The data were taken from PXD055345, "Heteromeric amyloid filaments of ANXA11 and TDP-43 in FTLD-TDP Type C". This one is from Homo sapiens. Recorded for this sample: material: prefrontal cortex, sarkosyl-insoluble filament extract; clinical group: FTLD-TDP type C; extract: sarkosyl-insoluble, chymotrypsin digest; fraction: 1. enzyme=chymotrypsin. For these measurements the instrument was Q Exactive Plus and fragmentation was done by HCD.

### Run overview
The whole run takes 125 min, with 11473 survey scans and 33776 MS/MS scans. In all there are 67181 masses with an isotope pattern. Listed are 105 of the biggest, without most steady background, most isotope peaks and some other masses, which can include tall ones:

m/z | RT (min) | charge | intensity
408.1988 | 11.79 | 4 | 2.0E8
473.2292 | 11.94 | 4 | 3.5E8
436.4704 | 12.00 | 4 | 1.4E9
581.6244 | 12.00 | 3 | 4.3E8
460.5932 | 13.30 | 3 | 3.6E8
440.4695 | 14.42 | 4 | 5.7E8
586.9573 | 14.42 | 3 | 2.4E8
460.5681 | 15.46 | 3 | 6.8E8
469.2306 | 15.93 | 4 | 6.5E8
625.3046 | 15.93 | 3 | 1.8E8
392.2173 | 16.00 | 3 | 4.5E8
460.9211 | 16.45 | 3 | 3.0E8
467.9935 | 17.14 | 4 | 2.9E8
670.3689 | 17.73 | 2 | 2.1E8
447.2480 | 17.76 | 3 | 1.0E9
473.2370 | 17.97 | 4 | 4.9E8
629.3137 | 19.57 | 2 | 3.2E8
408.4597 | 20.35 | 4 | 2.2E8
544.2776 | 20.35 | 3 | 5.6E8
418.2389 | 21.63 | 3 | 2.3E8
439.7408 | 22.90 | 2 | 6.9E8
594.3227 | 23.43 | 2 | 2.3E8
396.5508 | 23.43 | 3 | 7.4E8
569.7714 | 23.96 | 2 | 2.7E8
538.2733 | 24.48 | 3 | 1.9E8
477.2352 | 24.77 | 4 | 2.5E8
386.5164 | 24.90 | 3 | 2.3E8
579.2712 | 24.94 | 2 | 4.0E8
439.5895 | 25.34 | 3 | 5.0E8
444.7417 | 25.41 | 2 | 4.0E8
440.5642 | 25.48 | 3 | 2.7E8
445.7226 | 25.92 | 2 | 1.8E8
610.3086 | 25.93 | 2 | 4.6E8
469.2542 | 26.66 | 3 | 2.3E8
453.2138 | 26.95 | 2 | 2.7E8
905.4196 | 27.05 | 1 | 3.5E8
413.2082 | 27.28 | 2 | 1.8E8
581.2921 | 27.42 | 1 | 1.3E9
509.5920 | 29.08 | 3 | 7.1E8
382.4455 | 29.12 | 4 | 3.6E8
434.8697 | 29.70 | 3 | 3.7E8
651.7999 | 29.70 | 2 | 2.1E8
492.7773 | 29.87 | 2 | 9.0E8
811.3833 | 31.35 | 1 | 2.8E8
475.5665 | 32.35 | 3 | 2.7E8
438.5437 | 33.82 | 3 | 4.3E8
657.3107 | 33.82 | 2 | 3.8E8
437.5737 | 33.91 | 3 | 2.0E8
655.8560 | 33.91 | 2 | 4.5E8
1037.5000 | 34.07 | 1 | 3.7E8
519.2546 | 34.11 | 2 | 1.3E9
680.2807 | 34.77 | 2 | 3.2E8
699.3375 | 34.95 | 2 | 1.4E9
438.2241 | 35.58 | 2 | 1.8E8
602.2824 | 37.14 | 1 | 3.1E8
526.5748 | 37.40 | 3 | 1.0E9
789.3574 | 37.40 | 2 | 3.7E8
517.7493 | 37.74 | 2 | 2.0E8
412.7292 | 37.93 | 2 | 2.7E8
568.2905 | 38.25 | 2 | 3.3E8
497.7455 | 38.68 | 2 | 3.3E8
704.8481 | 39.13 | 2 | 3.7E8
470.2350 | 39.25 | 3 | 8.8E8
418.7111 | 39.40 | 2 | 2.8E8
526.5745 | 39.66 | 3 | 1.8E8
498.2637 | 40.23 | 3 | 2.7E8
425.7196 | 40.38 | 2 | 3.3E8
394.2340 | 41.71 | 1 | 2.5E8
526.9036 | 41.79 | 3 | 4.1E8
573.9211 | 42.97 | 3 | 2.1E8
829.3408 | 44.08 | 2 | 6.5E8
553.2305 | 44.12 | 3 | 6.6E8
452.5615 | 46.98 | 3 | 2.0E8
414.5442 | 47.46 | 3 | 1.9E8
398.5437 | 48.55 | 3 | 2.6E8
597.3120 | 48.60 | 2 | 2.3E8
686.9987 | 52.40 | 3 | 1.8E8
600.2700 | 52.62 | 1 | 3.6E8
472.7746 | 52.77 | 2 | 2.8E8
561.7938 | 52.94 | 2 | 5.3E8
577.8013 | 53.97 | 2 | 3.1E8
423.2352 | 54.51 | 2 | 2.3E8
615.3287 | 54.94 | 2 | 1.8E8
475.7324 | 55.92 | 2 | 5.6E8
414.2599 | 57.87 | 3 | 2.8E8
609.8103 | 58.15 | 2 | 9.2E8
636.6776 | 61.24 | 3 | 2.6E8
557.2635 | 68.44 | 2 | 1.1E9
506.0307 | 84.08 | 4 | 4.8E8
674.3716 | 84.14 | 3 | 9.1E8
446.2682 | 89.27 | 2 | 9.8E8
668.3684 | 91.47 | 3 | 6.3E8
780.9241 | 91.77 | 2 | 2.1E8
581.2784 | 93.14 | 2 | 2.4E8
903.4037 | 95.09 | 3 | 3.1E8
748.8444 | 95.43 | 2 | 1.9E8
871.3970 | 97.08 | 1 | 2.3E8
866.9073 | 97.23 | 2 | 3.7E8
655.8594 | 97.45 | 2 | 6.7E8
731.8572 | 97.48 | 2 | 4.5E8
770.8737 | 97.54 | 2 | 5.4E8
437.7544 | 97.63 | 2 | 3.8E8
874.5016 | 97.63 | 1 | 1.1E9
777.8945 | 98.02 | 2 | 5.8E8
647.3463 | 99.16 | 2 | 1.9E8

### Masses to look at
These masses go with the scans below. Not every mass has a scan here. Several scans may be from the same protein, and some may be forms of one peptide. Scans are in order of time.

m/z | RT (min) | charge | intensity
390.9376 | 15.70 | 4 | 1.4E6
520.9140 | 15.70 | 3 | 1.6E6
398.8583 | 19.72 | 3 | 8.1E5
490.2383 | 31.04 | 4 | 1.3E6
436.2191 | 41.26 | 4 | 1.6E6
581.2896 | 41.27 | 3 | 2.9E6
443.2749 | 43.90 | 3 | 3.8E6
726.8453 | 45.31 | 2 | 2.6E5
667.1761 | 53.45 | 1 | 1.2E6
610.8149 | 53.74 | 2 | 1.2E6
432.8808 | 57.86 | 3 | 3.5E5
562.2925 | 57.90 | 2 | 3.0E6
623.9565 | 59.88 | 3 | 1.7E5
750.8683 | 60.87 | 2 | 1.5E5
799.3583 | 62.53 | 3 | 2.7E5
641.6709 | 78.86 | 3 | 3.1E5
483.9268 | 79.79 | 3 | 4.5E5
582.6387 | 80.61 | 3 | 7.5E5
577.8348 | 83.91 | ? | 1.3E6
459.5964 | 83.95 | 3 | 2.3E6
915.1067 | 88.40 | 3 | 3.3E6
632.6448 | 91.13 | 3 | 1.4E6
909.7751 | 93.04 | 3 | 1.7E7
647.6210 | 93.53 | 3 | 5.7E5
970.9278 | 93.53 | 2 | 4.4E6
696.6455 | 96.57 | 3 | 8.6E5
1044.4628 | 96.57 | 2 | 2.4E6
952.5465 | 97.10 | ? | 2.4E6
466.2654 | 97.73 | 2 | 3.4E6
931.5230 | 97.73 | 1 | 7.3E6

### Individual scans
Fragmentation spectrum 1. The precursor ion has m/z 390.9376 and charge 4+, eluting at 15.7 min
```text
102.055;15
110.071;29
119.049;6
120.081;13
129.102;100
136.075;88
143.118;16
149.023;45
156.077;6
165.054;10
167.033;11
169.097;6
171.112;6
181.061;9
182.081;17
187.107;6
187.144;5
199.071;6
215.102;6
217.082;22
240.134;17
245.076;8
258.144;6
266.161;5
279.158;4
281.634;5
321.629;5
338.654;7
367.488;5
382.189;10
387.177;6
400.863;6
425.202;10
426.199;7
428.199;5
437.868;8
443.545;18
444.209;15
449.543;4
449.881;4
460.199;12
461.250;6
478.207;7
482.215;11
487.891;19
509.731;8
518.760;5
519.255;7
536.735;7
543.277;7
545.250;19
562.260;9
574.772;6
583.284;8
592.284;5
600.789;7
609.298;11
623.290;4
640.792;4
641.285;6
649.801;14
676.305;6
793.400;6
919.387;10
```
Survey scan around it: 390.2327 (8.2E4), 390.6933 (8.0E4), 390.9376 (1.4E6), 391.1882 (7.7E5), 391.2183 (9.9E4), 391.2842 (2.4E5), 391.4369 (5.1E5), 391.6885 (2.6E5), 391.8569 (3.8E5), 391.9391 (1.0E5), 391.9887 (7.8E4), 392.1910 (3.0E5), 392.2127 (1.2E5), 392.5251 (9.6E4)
Call: VDEKAVNENHKDY 99%
Peaks accounted for: 136.075: immonium Y | 110.071: immonium H | 545.250: y9²⁺ | 487.891: y12³⁺ | 182.081: y1 | 102.055: immonium E | 444.209: int DEKA | 460.199: y7²⁺ | 609.298: y10²⁺ | 425.202: y3 | 919.387: y7 | 562.260: y4 | 509.731: y8²⁺ | 338.654: y5²⁺ | 543.277: b5 | 600.789: y10-NH3²⁺ | 536.735: y9-NH3²⁺ | 187.107: a2 | 676.305: y5 | 215.102: b2 | 281.634: y4²⁺

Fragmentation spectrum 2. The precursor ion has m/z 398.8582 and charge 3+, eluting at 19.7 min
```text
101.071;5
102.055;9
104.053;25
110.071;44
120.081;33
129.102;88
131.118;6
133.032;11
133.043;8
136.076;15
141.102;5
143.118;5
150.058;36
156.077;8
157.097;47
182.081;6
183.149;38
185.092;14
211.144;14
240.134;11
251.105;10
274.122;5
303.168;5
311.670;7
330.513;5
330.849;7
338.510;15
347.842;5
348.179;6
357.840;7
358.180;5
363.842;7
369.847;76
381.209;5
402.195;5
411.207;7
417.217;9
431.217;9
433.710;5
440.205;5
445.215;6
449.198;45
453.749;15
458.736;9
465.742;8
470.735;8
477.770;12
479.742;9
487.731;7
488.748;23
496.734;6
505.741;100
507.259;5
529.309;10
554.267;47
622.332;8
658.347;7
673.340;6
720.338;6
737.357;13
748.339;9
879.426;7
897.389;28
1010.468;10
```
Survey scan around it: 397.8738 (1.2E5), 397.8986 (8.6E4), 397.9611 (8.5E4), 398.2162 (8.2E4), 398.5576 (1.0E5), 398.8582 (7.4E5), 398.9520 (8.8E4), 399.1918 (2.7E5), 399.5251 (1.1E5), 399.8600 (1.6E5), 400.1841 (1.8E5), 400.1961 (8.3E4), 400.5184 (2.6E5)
Call: SPLC(+57.02)DRKSTM 99%
Peaks accounted for: 505.741: y8²⁺ | 369.847: y9³⁺ | 554.267: y9²⁺ | 157.097: a2 | 449.198: y7²⁺ | 150.058: y1 | 897.389: y7 | 104.053: immonium M | 185.092: b2 | 737.357: y6 | 251.105: y2 | 1010.468: y8 | 622.332: y5 | 133.043: immonium C(cam) | 311.670: y5²⁺ | 496.734: y8-H2O²⁺ | 720.338: y6-NH3

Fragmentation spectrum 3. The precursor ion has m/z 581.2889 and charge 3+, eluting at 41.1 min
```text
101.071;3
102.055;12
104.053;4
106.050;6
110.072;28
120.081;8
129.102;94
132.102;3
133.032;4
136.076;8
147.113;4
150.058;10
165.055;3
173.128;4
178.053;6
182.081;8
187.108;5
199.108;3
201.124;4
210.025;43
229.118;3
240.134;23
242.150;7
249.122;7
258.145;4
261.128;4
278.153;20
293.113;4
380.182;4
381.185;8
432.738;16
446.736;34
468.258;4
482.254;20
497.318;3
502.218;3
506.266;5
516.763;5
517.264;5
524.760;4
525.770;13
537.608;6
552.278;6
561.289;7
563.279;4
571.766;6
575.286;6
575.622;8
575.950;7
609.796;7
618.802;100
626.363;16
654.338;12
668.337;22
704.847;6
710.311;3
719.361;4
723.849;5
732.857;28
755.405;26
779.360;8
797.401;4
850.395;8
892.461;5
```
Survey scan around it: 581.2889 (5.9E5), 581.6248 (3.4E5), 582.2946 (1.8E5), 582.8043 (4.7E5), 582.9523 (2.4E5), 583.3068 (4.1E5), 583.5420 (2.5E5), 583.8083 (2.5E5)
Call: IRNIEEHASADVEKM 99%
Peaks accounted for: 618.802: b11²⁺ | 446.736: b7²⁺ | 732.857: b13²⁺ | 110.072: immonium H | 755.405: b6 | 240.134: int EK-H2O | 668.337: b12²⁺ | 278.153: y2 | 482.254: b8²⁺ | 626.363: b5 | 525.770: b9²⁺ | 102.055: immonium E | 150.058: y1 | 575.622: precursor-H2O³⁺ isotope | 850.395: y8 | 779.360: y7 | 609.796: b11-H2O²⁺ | 561.289: b10²⁺ | 575.286: precursor-H2O³⁺ | 552.278: b10-H2O²⁺ | 892.461: b7 | 517.264: b9-H2O²⁺ isotope | 506.266: y4 | 516.763: b9-H2O²⁺ | 723.849: b13-H2O²⁺ | 201.124: int VE-CO | 258.145: int EK | 104.053: immonium M | 261.128: y2-NH3 | 497.318: b4 | 229.118: int VE

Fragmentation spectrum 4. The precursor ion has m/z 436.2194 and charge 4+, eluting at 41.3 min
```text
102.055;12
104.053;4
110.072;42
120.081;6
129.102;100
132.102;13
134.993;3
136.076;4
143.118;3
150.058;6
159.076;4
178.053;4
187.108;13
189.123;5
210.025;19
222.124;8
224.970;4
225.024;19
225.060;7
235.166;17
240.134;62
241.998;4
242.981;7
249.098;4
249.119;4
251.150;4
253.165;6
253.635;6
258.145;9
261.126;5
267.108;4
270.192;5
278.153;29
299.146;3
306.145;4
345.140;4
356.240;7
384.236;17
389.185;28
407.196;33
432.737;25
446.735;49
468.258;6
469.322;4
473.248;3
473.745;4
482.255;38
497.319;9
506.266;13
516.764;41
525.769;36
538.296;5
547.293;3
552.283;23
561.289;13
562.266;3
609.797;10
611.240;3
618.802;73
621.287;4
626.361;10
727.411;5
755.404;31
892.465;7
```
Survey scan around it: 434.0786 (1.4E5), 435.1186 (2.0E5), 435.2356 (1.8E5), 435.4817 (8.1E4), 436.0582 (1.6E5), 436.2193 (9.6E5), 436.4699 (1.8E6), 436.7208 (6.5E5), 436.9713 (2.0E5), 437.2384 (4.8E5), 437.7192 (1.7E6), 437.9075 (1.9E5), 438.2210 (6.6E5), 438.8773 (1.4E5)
Same neutral mass as scan 3, in a different charge state and at about the same time. Recurring here: scan 3's b7²⁺, b8²⁺, b9²⁺, b10²⁺, b11²⁺, y1, y2 and y4.
Call: IRNIEEHASADVEKM 99%
Peaks accounted for: 618.802: b11²⁺ | 240.134: int EK-H2O | 446.735: b7²⁺ | 110.072: immonium H | 516.764: b9-H2O²⁺ | 482.255: b8²⁺ | 525.769: b9²⁺ | 407.196: y3 | 755.404: b6 | 278.153: y2 | 389.185: y3-H2O | 552.283: b10-H2O²⁺ | 384.236: b3 | 506.266: y4 | 561.289: b10²⁺ | 102.055: immonium E | 609.797: b11-H2O²⁺ | 626.361: b5 | 258.145: int EK | 497.319: b4 | 356.240: a3 | 892.465: b7 | 253.165: b2-NH3 | 150.058: y1 | 253.635: y4²⁺ | 270.192: b2 | 261.126: y2-NH3 | 727.411: a6 | 104.053: immonium M | 249.098: int EH-H2O | 473.745: b8-NH3²⁺ | 267.108: int EH | 621.287: y5 | 345.140: int ASAD | 159.076: int AS | 469.322: a4 | 473.248: b8-H2O²⁺

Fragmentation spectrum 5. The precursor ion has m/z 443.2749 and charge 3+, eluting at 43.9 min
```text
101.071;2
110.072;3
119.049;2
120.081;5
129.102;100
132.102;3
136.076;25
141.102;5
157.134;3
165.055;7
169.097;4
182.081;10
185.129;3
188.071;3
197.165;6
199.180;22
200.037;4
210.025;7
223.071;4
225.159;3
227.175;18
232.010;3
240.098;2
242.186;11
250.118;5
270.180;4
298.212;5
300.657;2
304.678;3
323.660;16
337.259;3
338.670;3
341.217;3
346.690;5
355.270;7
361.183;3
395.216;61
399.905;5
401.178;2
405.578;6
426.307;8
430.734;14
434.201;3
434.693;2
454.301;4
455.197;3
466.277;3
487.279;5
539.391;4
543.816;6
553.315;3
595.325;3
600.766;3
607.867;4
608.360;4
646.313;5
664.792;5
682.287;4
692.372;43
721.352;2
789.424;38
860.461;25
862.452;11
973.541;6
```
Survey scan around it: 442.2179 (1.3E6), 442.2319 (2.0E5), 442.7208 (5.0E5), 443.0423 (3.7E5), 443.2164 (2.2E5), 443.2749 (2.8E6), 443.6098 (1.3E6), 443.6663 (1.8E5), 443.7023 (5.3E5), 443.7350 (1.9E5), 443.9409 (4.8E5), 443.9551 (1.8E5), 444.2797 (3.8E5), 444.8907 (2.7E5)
Call: IKIIAPPERKY 99%
Peaks accounted for: 395.216: y6²⁺ | 692.372: y5 | 789.424: y6 | 860.461: y7 | 136.076: immonium Y | 199.180: int II-CO | 227.175: int II | 430.734: y7²⁺ | 242.186: b2 | 182.081: y1 | 426.307: int KIIA | 355.270: b3 | 543.816: y9²⁺ | 405.578: y10³⁺ | 973.541: y8 | 298.212: int IIA | 346.690: y5²⁺ | 141.102: int AP-CO | 487.279: y8²⁺ | 539.391: b5 | 607.867: y10²⁺ | 169.097: int AP | 157.134: int IA-CO | 595.325: y4 | 185.129: int IA | 466.277: y3 | 225.159: b2-NH3 | 337.259: b3-H2O

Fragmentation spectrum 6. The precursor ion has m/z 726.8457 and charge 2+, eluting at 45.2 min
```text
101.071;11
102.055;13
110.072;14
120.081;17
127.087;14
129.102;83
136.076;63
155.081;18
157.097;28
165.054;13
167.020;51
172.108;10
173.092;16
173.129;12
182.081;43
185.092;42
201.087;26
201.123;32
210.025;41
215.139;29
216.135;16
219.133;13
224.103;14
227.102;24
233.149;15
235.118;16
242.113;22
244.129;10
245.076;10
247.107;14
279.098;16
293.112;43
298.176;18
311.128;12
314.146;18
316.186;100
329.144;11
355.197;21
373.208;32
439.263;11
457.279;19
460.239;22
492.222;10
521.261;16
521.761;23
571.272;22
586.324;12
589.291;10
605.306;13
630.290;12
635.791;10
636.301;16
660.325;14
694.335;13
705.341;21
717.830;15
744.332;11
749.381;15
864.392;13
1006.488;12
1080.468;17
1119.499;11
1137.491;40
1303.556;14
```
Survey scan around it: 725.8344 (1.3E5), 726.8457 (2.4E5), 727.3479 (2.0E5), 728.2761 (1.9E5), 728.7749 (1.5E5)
Call: ISKQEYDESGPSI 99%
Peaks accounted for: 316.186: y3 | 136.076: immonium Y | 1137.491: b10 | 201.123: b2 | 373.208: y4 | 571.272: y6-H2O | 242.113: int SGP | 460.239: y5 | 355.197: y4-H2O | 457.279: b4 | 298.176: y3-H2O | 717.830: precursor-H2O²⁺ | 749.381: b6 | 224.103: int SGP-H2O | 102.055: immonium E | 219.133: y2 | 173.129: a2 | 586.324: b5 | 1119.499: b10-H2O | 101.071: immonium Q | 329.144: int SGPS | 439.263: b4-H2O

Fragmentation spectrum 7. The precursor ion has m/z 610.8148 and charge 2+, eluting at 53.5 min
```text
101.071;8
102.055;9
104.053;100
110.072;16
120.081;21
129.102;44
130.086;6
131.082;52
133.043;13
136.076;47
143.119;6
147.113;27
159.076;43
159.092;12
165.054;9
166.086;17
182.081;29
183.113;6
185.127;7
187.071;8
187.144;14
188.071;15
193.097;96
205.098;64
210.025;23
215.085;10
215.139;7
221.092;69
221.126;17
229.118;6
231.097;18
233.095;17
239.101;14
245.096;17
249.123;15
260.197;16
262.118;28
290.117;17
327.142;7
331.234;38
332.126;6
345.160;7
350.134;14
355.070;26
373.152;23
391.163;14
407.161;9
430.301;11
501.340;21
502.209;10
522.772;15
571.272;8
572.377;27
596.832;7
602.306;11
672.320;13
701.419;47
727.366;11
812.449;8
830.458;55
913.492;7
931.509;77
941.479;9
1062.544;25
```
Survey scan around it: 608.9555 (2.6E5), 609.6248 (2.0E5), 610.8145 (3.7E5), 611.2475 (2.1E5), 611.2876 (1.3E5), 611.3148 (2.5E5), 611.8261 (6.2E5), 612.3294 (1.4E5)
Call: not identified

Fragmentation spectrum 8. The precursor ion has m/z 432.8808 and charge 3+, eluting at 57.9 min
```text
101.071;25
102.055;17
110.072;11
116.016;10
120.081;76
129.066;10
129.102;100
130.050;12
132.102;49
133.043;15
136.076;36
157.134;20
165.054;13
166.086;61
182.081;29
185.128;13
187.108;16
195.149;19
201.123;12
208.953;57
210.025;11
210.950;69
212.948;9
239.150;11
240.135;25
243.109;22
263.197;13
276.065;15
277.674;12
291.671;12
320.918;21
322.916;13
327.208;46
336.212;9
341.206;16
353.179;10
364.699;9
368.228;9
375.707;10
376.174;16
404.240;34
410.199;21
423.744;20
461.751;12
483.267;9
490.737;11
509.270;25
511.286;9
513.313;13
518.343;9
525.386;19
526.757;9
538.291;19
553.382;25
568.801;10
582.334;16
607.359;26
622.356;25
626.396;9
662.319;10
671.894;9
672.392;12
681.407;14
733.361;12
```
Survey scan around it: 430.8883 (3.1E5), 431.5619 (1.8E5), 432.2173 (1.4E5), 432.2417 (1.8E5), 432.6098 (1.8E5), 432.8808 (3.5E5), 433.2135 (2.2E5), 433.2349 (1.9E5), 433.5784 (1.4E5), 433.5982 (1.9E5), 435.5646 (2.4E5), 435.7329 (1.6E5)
Call: C(+57.02)DVDIRKDLY 90%
Peaks accounted for: 136.076: immonium Y | 404.240: y6²⁺ | 182.081: y1 | 410.199: y3 | 538.291: y4 | 133.043: a1 | 276.065: b2 | 461.751: y7²⁺ | 568.801: y9²⁺ | 511.286: y8²⁺

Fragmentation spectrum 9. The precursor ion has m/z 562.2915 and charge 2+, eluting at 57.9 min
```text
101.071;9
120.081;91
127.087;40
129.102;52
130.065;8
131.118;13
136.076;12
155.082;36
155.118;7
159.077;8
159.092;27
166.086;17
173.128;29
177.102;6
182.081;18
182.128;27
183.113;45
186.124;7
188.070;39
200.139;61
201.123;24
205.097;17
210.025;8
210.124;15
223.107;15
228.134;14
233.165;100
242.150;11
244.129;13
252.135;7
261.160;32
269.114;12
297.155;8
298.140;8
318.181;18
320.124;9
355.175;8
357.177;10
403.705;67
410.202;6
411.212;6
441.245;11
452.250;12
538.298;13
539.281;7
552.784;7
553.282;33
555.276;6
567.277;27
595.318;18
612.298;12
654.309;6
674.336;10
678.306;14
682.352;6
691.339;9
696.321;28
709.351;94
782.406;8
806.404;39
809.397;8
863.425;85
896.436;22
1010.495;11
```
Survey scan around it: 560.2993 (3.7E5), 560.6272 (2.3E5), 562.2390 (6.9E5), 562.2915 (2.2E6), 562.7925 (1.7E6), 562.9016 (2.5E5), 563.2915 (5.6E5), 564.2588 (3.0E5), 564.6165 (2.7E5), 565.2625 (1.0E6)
Call: LFGPPGTGKSY 99%
Peaks accounted for: 233.165: a2 | 709.351: y7 | 120.081: immonium F | 863.425: y9 | 403.705: y8²⁺ | 127.087: int GP-CO | 806.404: y8 | 155.082: int GP | 553.282: precursor-H2O²⁺ | 261.160: b2 | 182.081: y1 | 318.181: b3 | 205.097: int FG | 538.298: int PPGTGK | 136.076: immonium Y | 269.114: y2 | 612.298: y6 | 1010.495: y10 | 441.245: int PGTGK | 691.339: y7-H2O | 159.077: int GT | 298.140: y6-NH3²⁺ | 186.124: int GK | 252.135: int GPP | 177.102: int FG-CO | 555.276: y5 | 410.202: int PPGTG

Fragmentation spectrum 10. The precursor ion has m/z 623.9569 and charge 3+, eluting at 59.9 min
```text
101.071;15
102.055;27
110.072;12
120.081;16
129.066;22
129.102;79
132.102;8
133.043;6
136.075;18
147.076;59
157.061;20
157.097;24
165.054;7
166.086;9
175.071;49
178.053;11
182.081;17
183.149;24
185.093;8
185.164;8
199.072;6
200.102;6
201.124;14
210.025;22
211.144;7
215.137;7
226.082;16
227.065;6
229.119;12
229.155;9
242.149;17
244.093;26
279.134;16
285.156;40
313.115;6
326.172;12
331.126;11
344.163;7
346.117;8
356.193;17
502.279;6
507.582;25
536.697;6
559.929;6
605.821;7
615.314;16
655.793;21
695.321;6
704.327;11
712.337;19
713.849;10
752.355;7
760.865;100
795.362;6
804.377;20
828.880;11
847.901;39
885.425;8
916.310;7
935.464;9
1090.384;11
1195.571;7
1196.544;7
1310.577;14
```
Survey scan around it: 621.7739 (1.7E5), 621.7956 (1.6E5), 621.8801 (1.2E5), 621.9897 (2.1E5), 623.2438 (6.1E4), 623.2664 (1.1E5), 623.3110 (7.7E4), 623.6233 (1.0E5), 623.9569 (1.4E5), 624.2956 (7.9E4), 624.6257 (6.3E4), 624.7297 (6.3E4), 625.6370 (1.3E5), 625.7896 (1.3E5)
Call: SSSSPIDEMEERKSSSL as its M+1 isotope 99%
Peaks accounted for: 760.865: y13²⁺ | 147.076: a2 | 175.071: b2 | 847.901: y15²⁺ | 102.055: immonium E | 244.093: b3-H2O | 655.793: y11²⁺ | 804.377: y14²⁺ | 157.061: b2-H2O | 712.337: y12²⁺ | 1310.577: y11 | 201.124: y2-H2O | 326.172: int PID | 331.126: b4-H2O | 935.464: y8 | 132.102: y1 | 752.355: y13-NH3²⁺ | 1195.571: y10 | 795.362: y14-H2O²⁺

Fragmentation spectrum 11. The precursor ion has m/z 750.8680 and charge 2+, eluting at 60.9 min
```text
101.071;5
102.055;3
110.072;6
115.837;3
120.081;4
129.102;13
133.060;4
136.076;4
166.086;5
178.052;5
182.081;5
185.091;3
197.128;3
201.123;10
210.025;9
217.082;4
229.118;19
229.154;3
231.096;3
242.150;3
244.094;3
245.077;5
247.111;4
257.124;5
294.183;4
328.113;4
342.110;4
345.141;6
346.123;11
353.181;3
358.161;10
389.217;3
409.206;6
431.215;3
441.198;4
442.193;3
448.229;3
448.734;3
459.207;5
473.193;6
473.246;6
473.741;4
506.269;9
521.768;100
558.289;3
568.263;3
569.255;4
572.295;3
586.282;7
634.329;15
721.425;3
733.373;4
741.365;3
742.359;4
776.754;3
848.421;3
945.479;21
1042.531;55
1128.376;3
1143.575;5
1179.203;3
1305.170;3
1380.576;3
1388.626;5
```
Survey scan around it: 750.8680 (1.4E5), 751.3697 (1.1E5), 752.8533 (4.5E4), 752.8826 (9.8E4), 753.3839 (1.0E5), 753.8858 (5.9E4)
Call: IDETPPVDQPSRF 99%
Peaks accounted for: 521.768: y9²⁺ | 1042.531: y9 | 945.479: y8 | 229.118: b2 | 634.329: y5 | 346.123: int DET | 201.123: a2 | 358.161: b3 | 506.269: y4 | 473.246: y8²⁺ | 409.206: int PPVD | 245.077: int DE | 1143.575: y10 | 166.086: y1 | 101.071: immonium Q | 459.207: b4 | 328.113: int DET-H2O | 217.082: int DE-CO | 742.359: precursor-NH3²⁺ | 441.198: b4-H2O | 120.081: immonium F | 294.183: int PPV | 848.421: y7 | 102.055: immonium E | 572.295: y10²⁺ | 197.128: int PV | 185.091: int PS | 244.094: int DQ | 231.096: int ET | 431.215: a4

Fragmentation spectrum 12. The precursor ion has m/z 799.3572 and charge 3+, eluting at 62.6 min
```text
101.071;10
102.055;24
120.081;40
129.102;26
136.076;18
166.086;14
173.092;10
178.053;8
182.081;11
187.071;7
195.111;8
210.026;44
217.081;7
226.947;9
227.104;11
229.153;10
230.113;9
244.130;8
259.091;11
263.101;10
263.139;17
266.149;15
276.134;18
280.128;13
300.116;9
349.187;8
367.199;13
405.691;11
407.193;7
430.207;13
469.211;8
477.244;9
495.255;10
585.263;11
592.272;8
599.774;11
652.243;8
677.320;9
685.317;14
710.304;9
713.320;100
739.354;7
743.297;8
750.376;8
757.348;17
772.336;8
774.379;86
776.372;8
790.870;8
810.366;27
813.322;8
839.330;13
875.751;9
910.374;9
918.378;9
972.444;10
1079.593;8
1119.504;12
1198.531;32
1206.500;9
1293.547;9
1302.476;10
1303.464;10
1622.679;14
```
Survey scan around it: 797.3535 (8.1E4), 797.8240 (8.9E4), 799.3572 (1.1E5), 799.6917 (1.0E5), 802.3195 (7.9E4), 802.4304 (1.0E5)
Call: (+42.01)-AEGERQPPPDSSEEAPPATQNF 90%
Peaks accounted for: 713.320: b6 | 774.379: y7 | 120.081: immonium F | 1198.531: precursor²⁺ | 810.366: b7 | 102.055: immonium E | 757.348: y7-NH3 | 266.149: int APP | 1622.679: b15 | 166.086: y1 | 280.128: y2 | 367.199: int PPAT | 1119.504: b10 | 405.691: b7²⁺ | 585.263: b5 | 495.255: int PPATQ | 101.071: immonium Q | 263.101: y2-NH3 | 1293.547: b12 | 677.320: y6 | 300.116: b3 | 407.193: int PPPD

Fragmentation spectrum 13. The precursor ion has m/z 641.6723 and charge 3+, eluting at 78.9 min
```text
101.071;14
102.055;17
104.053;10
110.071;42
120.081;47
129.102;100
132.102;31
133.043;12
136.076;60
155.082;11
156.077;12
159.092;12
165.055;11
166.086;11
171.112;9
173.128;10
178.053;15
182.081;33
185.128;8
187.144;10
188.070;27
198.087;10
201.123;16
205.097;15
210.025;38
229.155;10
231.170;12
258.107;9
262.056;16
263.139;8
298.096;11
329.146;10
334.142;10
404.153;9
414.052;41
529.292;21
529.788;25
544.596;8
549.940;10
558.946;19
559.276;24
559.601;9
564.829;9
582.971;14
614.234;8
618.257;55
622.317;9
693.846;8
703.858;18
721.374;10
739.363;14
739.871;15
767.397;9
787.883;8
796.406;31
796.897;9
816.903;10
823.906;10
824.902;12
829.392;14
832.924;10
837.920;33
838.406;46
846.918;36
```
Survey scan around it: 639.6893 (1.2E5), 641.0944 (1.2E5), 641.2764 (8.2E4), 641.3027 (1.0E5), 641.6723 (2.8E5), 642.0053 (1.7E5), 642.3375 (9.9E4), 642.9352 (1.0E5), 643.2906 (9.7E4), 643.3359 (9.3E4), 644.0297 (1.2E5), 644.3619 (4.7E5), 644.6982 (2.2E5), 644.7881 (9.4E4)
Call: KC(+57.02)DVDIRKDLYANTVL 99%
Peaks accounted for: 136.076: immonium Y | 618.257: b5 | 838.406: b14-NH3²⁺ | 846.918: b14²⁺ | 837.920: b14-H2O²⁺ | 132.102: y1 | 796.406: b13²⁺ | 703.858: b11²⁺ | 739.871: b12²⁺ isotope | 739.363: b12²⁺ | 133.043: immonium C(cam) | 231.170: y2 | 622.317: b10²⁺ | 404.153: b3 | 787.883: b13-NH3²⁺

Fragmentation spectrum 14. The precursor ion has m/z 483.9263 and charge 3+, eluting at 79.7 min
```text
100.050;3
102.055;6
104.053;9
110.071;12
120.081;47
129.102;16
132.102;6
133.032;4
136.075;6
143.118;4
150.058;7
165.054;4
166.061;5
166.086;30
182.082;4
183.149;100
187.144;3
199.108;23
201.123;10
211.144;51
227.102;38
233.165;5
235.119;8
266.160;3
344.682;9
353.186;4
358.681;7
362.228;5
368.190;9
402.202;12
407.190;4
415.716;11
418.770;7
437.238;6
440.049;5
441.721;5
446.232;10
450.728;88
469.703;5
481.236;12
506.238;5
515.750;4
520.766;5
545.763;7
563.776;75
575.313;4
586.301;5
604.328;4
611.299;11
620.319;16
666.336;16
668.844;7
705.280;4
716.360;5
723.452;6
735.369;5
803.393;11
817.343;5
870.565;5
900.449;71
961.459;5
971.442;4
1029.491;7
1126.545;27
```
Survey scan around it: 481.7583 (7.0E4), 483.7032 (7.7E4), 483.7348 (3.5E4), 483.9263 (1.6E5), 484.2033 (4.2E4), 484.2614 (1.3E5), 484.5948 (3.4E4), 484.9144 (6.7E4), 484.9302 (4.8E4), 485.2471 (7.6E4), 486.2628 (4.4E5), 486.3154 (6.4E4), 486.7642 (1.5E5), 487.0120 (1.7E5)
Call: IPLPEPHARAAMF 99%
Peaks accounted for: 183.149: a2 | 450.728: y8²⁺ | 563.776: y10²⁺ | 900.449: y8 | 211.144: b2 | 120.081: immonium F | 227.102: int PE | 166.086: y1 | 1126.545: y10 | 199.108: int PE-CO | 666.336: y6 | 620.319: y11²⁺ | 402.202: y7²⁺ | 110.071: immonium H | 803.393: y7 | 446.232: y12³⁺ | 104.053: immonium M | 235.119: int PH | 1029.491: y9 | 668.844: y12²⁺ | 102.055: immonium E | 437.238: int PLPE | 604.328: int PHARAA

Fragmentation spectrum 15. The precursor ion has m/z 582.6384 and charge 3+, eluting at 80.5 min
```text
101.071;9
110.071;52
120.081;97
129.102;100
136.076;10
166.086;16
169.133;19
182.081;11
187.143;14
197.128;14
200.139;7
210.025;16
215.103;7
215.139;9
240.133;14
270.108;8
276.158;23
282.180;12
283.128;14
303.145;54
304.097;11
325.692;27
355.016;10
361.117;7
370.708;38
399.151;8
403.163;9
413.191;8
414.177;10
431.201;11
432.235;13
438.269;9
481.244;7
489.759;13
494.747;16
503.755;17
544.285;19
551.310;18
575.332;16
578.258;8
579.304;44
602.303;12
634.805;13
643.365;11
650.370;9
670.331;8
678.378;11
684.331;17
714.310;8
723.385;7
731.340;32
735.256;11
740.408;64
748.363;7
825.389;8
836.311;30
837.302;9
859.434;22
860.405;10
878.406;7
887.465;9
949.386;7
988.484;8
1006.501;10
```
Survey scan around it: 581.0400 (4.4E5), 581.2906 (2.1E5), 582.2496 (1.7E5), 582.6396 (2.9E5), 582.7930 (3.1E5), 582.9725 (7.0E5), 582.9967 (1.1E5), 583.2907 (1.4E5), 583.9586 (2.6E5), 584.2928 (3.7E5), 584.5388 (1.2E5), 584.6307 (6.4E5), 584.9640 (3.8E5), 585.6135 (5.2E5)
Call: KAEC(+57.02)LEKFPVIQHF 99%
Peaks accounted for: 120.081: immonium F | 740.408: y6 | 303.145: y2 | 110.071: immonium H | 370.708: y6²⁺ | 731.340: b6 | 859.434: b7 | 169.133: int PV-CO | 544.285: y4 | 503.755: b8²⁺ | 166.086: y1 | 575.332: int PVIQH | 494.747: b8-H2O²⁺ | 197.128: int PV | 431.201: y3 | 1006.501: b8 | 414.177: y3-NH3 | 403.163: int EC(+57.02)L | 438.269: int PVIQ | 101.071: immonium Q | 988.484: b8-H2O | 714.310: b6-NH3 | 413.191: y3-H2O | 361.117: int AEC(+57.02) | 723.385: y6-NH3 | 200.139: b2

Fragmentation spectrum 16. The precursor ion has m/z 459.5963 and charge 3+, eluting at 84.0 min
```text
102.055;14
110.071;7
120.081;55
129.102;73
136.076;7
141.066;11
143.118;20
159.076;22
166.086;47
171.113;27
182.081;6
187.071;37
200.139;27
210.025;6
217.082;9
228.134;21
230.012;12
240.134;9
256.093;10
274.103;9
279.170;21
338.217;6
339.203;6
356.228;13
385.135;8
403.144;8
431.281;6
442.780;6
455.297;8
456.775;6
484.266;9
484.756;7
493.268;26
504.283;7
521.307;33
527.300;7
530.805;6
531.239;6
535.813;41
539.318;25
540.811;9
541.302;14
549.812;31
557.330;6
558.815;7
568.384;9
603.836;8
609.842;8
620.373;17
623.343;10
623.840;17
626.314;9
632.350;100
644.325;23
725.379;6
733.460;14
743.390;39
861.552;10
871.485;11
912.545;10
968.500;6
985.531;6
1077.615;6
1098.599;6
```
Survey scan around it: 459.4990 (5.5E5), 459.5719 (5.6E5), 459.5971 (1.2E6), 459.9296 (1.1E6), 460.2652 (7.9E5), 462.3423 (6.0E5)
Call: LGESEKLVKNLF 99%
Peaks accounted for: 632.350: y11²⁺ | 120.081: immonium F | 166.086: y1 | 187.071: int GE | 521.307: y4 | 549.812: b10²⁺ | 171.113: b2 | 200.139: int NL-CO | 539.318: y9²⁺ | 644.325: b6 | 159.076: int GE-CO | 228.134: int NL | 279.170: y2 | 143.118: a2 | 620.373: y5 | 623.840: y11-NH3²⁺ | 733.460: y6 | 102.055: immonium E | 541.302: b10-NH3²⁺ | 356.228: int KNL | 256.093: int GES-H2O | 623.343: y11-H2O²⁺ | 861.552: y7 | 274.103: int GES | 217.082: int ES | 626.314: b6-H2O | 455.297: int LVKN | 403.144: int GESE | 603.836: y10²⁺ | 504.283: y4-NH3 | 530.805: y9-NH3²⁺ | 431.281: y7²⁺

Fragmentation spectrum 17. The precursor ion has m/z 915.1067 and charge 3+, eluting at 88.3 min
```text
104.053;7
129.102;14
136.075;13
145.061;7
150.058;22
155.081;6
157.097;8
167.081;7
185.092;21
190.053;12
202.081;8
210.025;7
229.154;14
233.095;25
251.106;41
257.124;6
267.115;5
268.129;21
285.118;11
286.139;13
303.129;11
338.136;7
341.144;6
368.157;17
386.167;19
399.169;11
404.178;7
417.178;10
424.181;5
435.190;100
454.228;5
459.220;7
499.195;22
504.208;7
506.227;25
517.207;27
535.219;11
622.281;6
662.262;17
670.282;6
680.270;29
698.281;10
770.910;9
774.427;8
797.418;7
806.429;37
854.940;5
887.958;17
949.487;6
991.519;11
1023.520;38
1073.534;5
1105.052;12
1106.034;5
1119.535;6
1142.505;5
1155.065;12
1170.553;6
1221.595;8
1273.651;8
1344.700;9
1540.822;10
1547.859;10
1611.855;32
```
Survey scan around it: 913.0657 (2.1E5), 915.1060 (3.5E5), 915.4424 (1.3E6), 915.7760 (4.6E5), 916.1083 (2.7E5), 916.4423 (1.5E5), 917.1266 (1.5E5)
Call: SGGTTMYPGIADRM(+15.99)QKEITALAPSTM 90%
Peaks accounted for: 435.190: y4 | 251.106: y2 | 1023.520: y19²⁺ | 680.270: b7-H2O | 517.207: b6-H2O | 506.227: y5 | 233.095: y2-H2O | 150.058: y1 | 185.092: int PS | 268.129: int PST-H2O | 386.167: b5-H2O | 136.075: immonium Y | 286.139: int PST | 1105.052: y20²⁺ | 1155.065: b22²⁺ | 535.219: b6 | 303.129: b4 | 991.519: y19-CH4SO²⁺ | 285.118: b4-H2O | 417.178: y4-H2O | 698.281: b7 | 202.081: b3 | 157.097: int PS-CO | 167.081: int PS-H2O | 338.136: y3 | 404.178: b5 | 145.061: b2 | 104.053: immonium M | 155.081: int PG | 670.282: a7 | 454.228: int PGIAD

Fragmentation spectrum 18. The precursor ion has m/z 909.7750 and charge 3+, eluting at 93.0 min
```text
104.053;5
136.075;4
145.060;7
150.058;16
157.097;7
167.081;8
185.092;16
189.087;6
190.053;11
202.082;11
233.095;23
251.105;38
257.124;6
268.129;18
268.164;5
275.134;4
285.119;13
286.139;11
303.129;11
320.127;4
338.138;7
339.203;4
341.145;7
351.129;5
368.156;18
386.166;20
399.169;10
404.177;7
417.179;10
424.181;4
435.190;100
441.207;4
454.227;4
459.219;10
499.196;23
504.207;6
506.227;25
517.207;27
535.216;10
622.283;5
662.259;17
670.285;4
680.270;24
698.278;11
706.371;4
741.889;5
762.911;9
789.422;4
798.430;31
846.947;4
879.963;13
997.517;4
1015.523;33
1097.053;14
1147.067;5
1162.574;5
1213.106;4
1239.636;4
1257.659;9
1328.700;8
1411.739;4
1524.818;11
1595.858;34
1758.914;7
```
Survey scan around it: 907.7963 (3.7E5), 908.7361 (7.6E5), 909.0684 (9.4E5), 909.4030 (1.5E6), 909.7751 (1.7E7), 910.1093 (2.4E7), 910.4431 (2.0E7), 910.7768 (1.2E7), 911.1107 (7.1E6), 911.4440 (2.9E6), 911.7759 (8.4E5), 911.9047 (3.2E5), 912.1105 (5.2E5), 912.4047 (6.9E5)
Compared with scan 17, this peptide measures about 16.00 Da lighter. Shared peaks include scan 17's b5, b6, b7, y1, y2, y3, y4 and y5. Moved by the same mass, divided by the ion's charge: scan 17's b22²⁺ to 1147.067, y19²⁺ to 1015.523, y20²⁺ to 1097.053.
Call: SGGTTMYPGIADRMQKEITALAPSTM 90%
Peaks accounted for: 435.190: y4 | 251.105: y2 | 1015.523: y19²⁺ | 517.207: b6-H2O | 506.227: y5 | 680.270: b7-H2O | 233.095: y2-H2O | 386.166: b5-H2O | 268.129: int PST-H2O | 150.058: y1 | 185.092: int PS | 1097.053: y20²⁺ | 285.119: b4-H2O | 303.129: b4 | 698.278: b7 | 286.139: int PST | 202.082: b3 | 535.216: b6 | 417.179: y4-H2O | 167.081: int PS-H2O | 157.097: int PS-CO | 145.060: b2 | 404.177: b5 | 338.138: y3 | 189.087: int ST | 1162.574: y21²⁺ | 1147.067: b22²⁺ | 268.164: int PGI | 104.053: immonium M | 454.227: int PGIAD | 670.285: a7 | 275.134: a4 | 1213.106: y22²⁺ | 136.075: immonium Y | 320.127: y3-H2O | 339.203: int PGIA

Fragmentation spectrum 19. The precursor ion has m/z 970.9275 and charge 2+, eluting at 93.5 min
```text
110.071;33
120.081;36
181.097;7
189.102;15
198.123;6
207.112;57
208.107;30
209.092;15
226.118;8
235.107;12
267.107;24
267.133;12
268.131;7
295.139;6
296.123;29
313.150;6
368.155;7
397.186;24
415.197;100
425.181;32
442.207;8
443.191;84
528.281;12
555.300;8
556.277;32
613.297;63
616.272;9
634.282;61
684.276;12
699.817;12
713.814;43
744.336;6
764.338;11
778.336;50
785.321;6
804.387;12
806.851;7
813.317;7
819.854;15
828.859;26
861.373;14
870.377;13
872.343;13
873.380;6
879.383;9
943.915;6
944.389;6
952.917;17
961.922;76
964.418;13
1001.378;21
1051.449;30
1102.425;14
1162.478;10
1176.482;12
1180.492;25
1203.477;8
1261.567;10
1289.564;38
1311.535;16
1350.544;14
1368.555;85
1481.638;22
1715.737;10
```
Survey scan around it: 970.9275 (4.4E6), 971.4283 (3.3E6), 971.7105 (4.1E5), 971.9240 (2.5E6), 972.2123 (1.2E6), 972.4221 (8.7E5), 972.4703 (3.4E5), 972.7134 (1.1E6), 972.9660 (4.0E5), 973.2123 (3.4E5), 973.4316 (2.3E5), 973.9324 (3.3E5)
Call: QPSFLGMESC(+57.02)GIHETTF 99%
Peaks accounted for: 1368.555: y12 | 443.191: b4-NH3 | 961.922: precursor-H2O²⁺ | 613.297: b6-NH3 | 634.282: y5 | 207.112: int SF-CO | 778.336: b14-H2O²⁺ | 713.814: b13-H2O²⁺ | 1289.564: b12-H2O | 120.081: immonium F | 110.071: immonium H | 556.277: b5-NH3 | 208.107: b2-H2O | 1051.449: y9 | 296.123: b3-NH3 | 828.859: b15-H2O²⁺ | 1180.492: y10 | 267.107: int HE | 1481.638: y13 | 1311.535: y11 | 209.092: b2-NH3 | 1350.544: y12-H2O | 964.418: y8 | 804.387: y7 | 1176.482: b11-H2O | 267.133: y2 | 235.107: int SF | 1162.478: y10-H2O | 1715.737: y15 | 616.272: y5-H2O | 879.383: b16-H2O²⁺ | 442.207: b4-H2O | 226.118: b2 | 368.155: int HET | 744.336: b7-NH3 | 198.123: a2 | 313.150: b3 | 873.380: b8-NH3 | 295.139: b3-H2O

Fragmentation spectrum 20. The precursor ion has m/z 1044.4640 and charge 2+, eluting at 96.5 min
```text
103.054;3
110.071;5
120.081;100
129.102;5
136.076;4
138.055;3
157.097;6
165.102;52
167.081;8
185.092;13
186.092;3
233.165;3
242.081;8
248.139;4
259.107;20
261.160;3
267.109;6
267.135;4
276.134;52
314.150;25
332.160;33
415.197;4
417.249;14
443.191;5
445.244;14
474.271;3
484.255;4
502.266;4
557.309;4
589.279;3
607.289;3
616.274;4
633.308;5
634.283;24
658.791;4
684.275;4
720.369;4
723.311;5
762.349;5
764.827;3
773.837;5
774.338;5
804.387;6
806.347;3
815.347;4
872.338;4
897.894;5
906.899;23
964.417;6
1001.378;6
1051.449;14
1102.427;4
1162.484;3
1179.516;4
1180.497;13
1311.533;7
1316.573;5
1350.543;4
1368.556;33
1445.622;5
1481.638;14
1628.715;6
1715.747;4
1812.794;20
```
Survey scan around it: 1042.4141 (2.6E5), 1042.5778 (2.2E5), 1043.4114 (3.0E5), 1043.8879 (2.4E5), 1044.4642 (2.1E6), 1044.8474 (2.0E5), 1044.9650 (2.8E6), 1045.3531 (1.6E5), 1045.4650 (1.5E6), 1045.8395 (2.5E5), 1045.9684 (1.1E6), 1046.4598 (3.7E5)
Relative to scan 19, this peptide measures about 147.07 Da heavier. The peaks in common include scan 19's y7, y8, y9, y10, y11, y12, y13 and y15.
Call: FQPSFLGMESC(+57.02)GIHETTF 99%
Peaks accounted for: 120.081: immonium F | 276.134: b2 | 332.160: int PSF | 1368.556: y12 | 314.150: int PSF-H2O | 634.283: y5 | 906.899: y16²⁺ | 259.107: b2-NH3 | 1812.794: y16 | 445.244: int PSFL | 1051.449: y9 | 1481.638: y13 | 185.092: int PS | 1180.497: y10 | 167.081: int PS-H2O | 1311.533: y11 | 267.109: int HE | 964.417: y8 | 804.387: y7 | 157.097: int PS-CO | 1628.715: y14 | 110.071: immonium H | 897.894: y16-H2O²⁺ | 443.191: b4-NH3 | 633.308: int PSFLGM | 1350.543: y12-H2O | 720.369: b6 | 267.135: y2 | 502.266: int PSFLG | 248.139: a2 | 1715.747: y15 | 616.274: y5-H2O | 1162.484: y10-H2O | 233.165: int FL-CO | 607.289: b5 | 589.279: b5-H2O | 261.160: int FL

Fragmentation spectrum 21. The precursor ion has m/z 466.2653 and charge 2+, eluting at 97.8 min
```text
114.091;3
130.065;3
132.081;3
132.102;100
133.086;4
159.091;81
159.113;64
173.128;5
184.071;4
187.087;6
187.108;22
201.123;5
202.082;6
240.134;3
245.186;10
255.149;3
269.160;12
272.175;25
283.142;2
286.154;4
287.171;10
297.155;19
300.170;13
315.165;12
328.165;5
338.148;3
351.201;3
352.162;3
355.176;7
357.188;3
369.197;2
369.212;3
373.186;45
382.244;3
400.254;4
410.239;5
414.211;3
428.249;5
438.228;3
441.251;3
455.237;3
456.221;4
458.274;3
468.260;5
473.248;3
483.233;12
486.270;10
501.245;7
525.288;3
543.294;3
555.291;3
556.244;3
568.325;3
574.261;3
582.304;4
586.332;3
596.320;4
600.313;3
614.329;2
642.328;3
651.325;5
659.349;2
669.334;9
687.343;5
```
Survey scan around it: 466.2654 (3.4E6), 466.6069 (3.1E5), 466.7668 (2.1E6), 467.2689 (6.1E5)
Call: SVWIGGSIL 99%
Peaks accounted for: 132.102: y1 | 159.091: immonium W | 159.113: a2 | 373.186: b3 | 272.175: int WI-CO | 187.108: b2 | 300.170: int WI | 315.165: int IGGS | 245.186: y2 | 486.270: b4 | 669.334: b7-H2O | 355.176: b3-H2O | 202.082: int GGS | 173.128: int SI-CO | 428.249: y5-H2O | 468.260: b4-H2O | 687.343: b7 | 201.123: int SI | 286.154: int VW | 582.304: b6-H2O | 184.071: int GGS-H2O | 458.274: a4 | 114.091: y1-H2O | 414.211: int WIGG | 600.313: b6 | 543.294: b5 | 659.349: a7

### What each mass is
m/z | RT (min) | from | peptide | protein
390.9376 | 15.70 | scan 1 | VDEKAVNENHKDY | PTPA
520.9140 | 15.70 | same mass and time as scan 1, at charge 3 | VDEKAVNENHKDY | PTPA
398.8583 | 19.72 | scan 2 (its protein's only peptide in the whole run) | SPLC(+57.02)DRKSTM | PDE1A (or a close relative) (rests on one peptide)
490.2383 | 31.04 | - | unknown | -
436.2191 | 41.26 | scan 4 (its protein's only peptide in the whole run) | IRNIEEHASADVEKM | RAB8A (rests on one peptide)
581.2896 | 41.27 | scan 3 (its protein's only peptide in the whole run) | IRNIEEHASADVEKM | RAB8A (rests on one peptide)
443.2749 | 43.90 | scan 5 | IKIIAPPERKY | ACTB (or a close relative)
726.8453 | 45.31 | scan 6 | ISKQEYDESGPSI | ACTB (or a close relative)
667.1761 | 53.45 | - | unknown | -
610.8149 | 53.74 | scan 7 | unknown | -
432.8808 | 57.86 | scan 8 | C(+57.02)DVDIRKDLY | ACTB (or a close relative)
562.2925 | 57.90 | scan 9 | LFGPPGTGKSY | VPS4B (or a close relative)
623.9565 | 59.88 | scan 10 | SSSSPIDEMEERKSSSL as its M+1 isotope | TRIO
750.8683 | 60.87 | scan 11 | IDETPPVDQPSRF | PTPA
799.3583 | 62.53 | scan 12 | (+42.01)-AEGERQPPPDSSEEAPPATQNF | PTPA
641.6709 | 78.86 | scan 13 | KC(+57.02)DVDIRKDLYANTVL | ACTB (or a close relative)
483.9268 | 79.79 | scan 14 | IPLPEPHARAAMF | VPS4B
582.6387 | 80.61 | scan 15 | KAEC(+57.02)LEKFPVIQHF | PTPA
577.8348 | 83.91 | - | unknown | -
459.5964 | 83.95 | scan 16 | LGESEKLVKNLF | VPS4B (or a close relative)
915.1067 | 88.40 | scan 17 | SGGTTMYPGIADRM(+15.99)QKEITALAPSTM | ACTB (or a close relative)
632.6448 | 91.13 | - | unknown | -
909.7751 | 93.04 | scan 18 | SGGTTMYPGIADRMQKEITALAPSTM | ACTB (or a close relative)
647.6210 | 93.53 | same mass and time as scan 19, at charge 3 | QPSFLGMESC(+57.02)GIHETTF | ACTB (or a close relative)
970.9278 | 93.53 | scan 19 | QPSFLGMESC(+57.02)GIHETTF | ACTB (or a close relative)
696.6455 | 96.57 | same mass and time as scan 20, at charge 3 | FQPSFLGMESC(+57.02)GIHETTF | ACTB (or a close relative)
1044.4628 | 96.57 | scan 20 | FQPSFLGMESC(+57.02)GIHETTF | ACTB (or a close relative)
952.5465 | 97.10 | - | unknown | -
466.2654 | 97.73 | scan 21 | SVWIGGSIL | ACTB (or a close relative)
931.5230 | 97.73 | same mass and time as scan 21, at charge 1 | SVWIGGSIL | ACTB (or a close relative)

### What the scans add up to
- Scans 1, 11, 12 and 15: 4 peptides of Serine/threonine-protein phosphatase 2A activator (PTPA, Q15257). These scans cover residues 2-23, 123-135, 274-286 and 331-344 of its 358 residues.
- Scans 5, 6, 8, 13, 17, 18, 19, 20 and 21: 8 peptides of Actin, cytoplasmic 1 (ACTB, P60709). These scans cover residues 262-279, 284-325, 327-346 and 357-369 of its 375 residues. Each could also come from a close relative.
- Scans 9, 14 and 16: 3 peptides of Vacuolar protein sorting-associated protein 4B (VPS4B, O75351). These scans cover residues 172-182, 209-220 and 298-310 of its 444 residues. 2 of the peptides could also come from a close relative.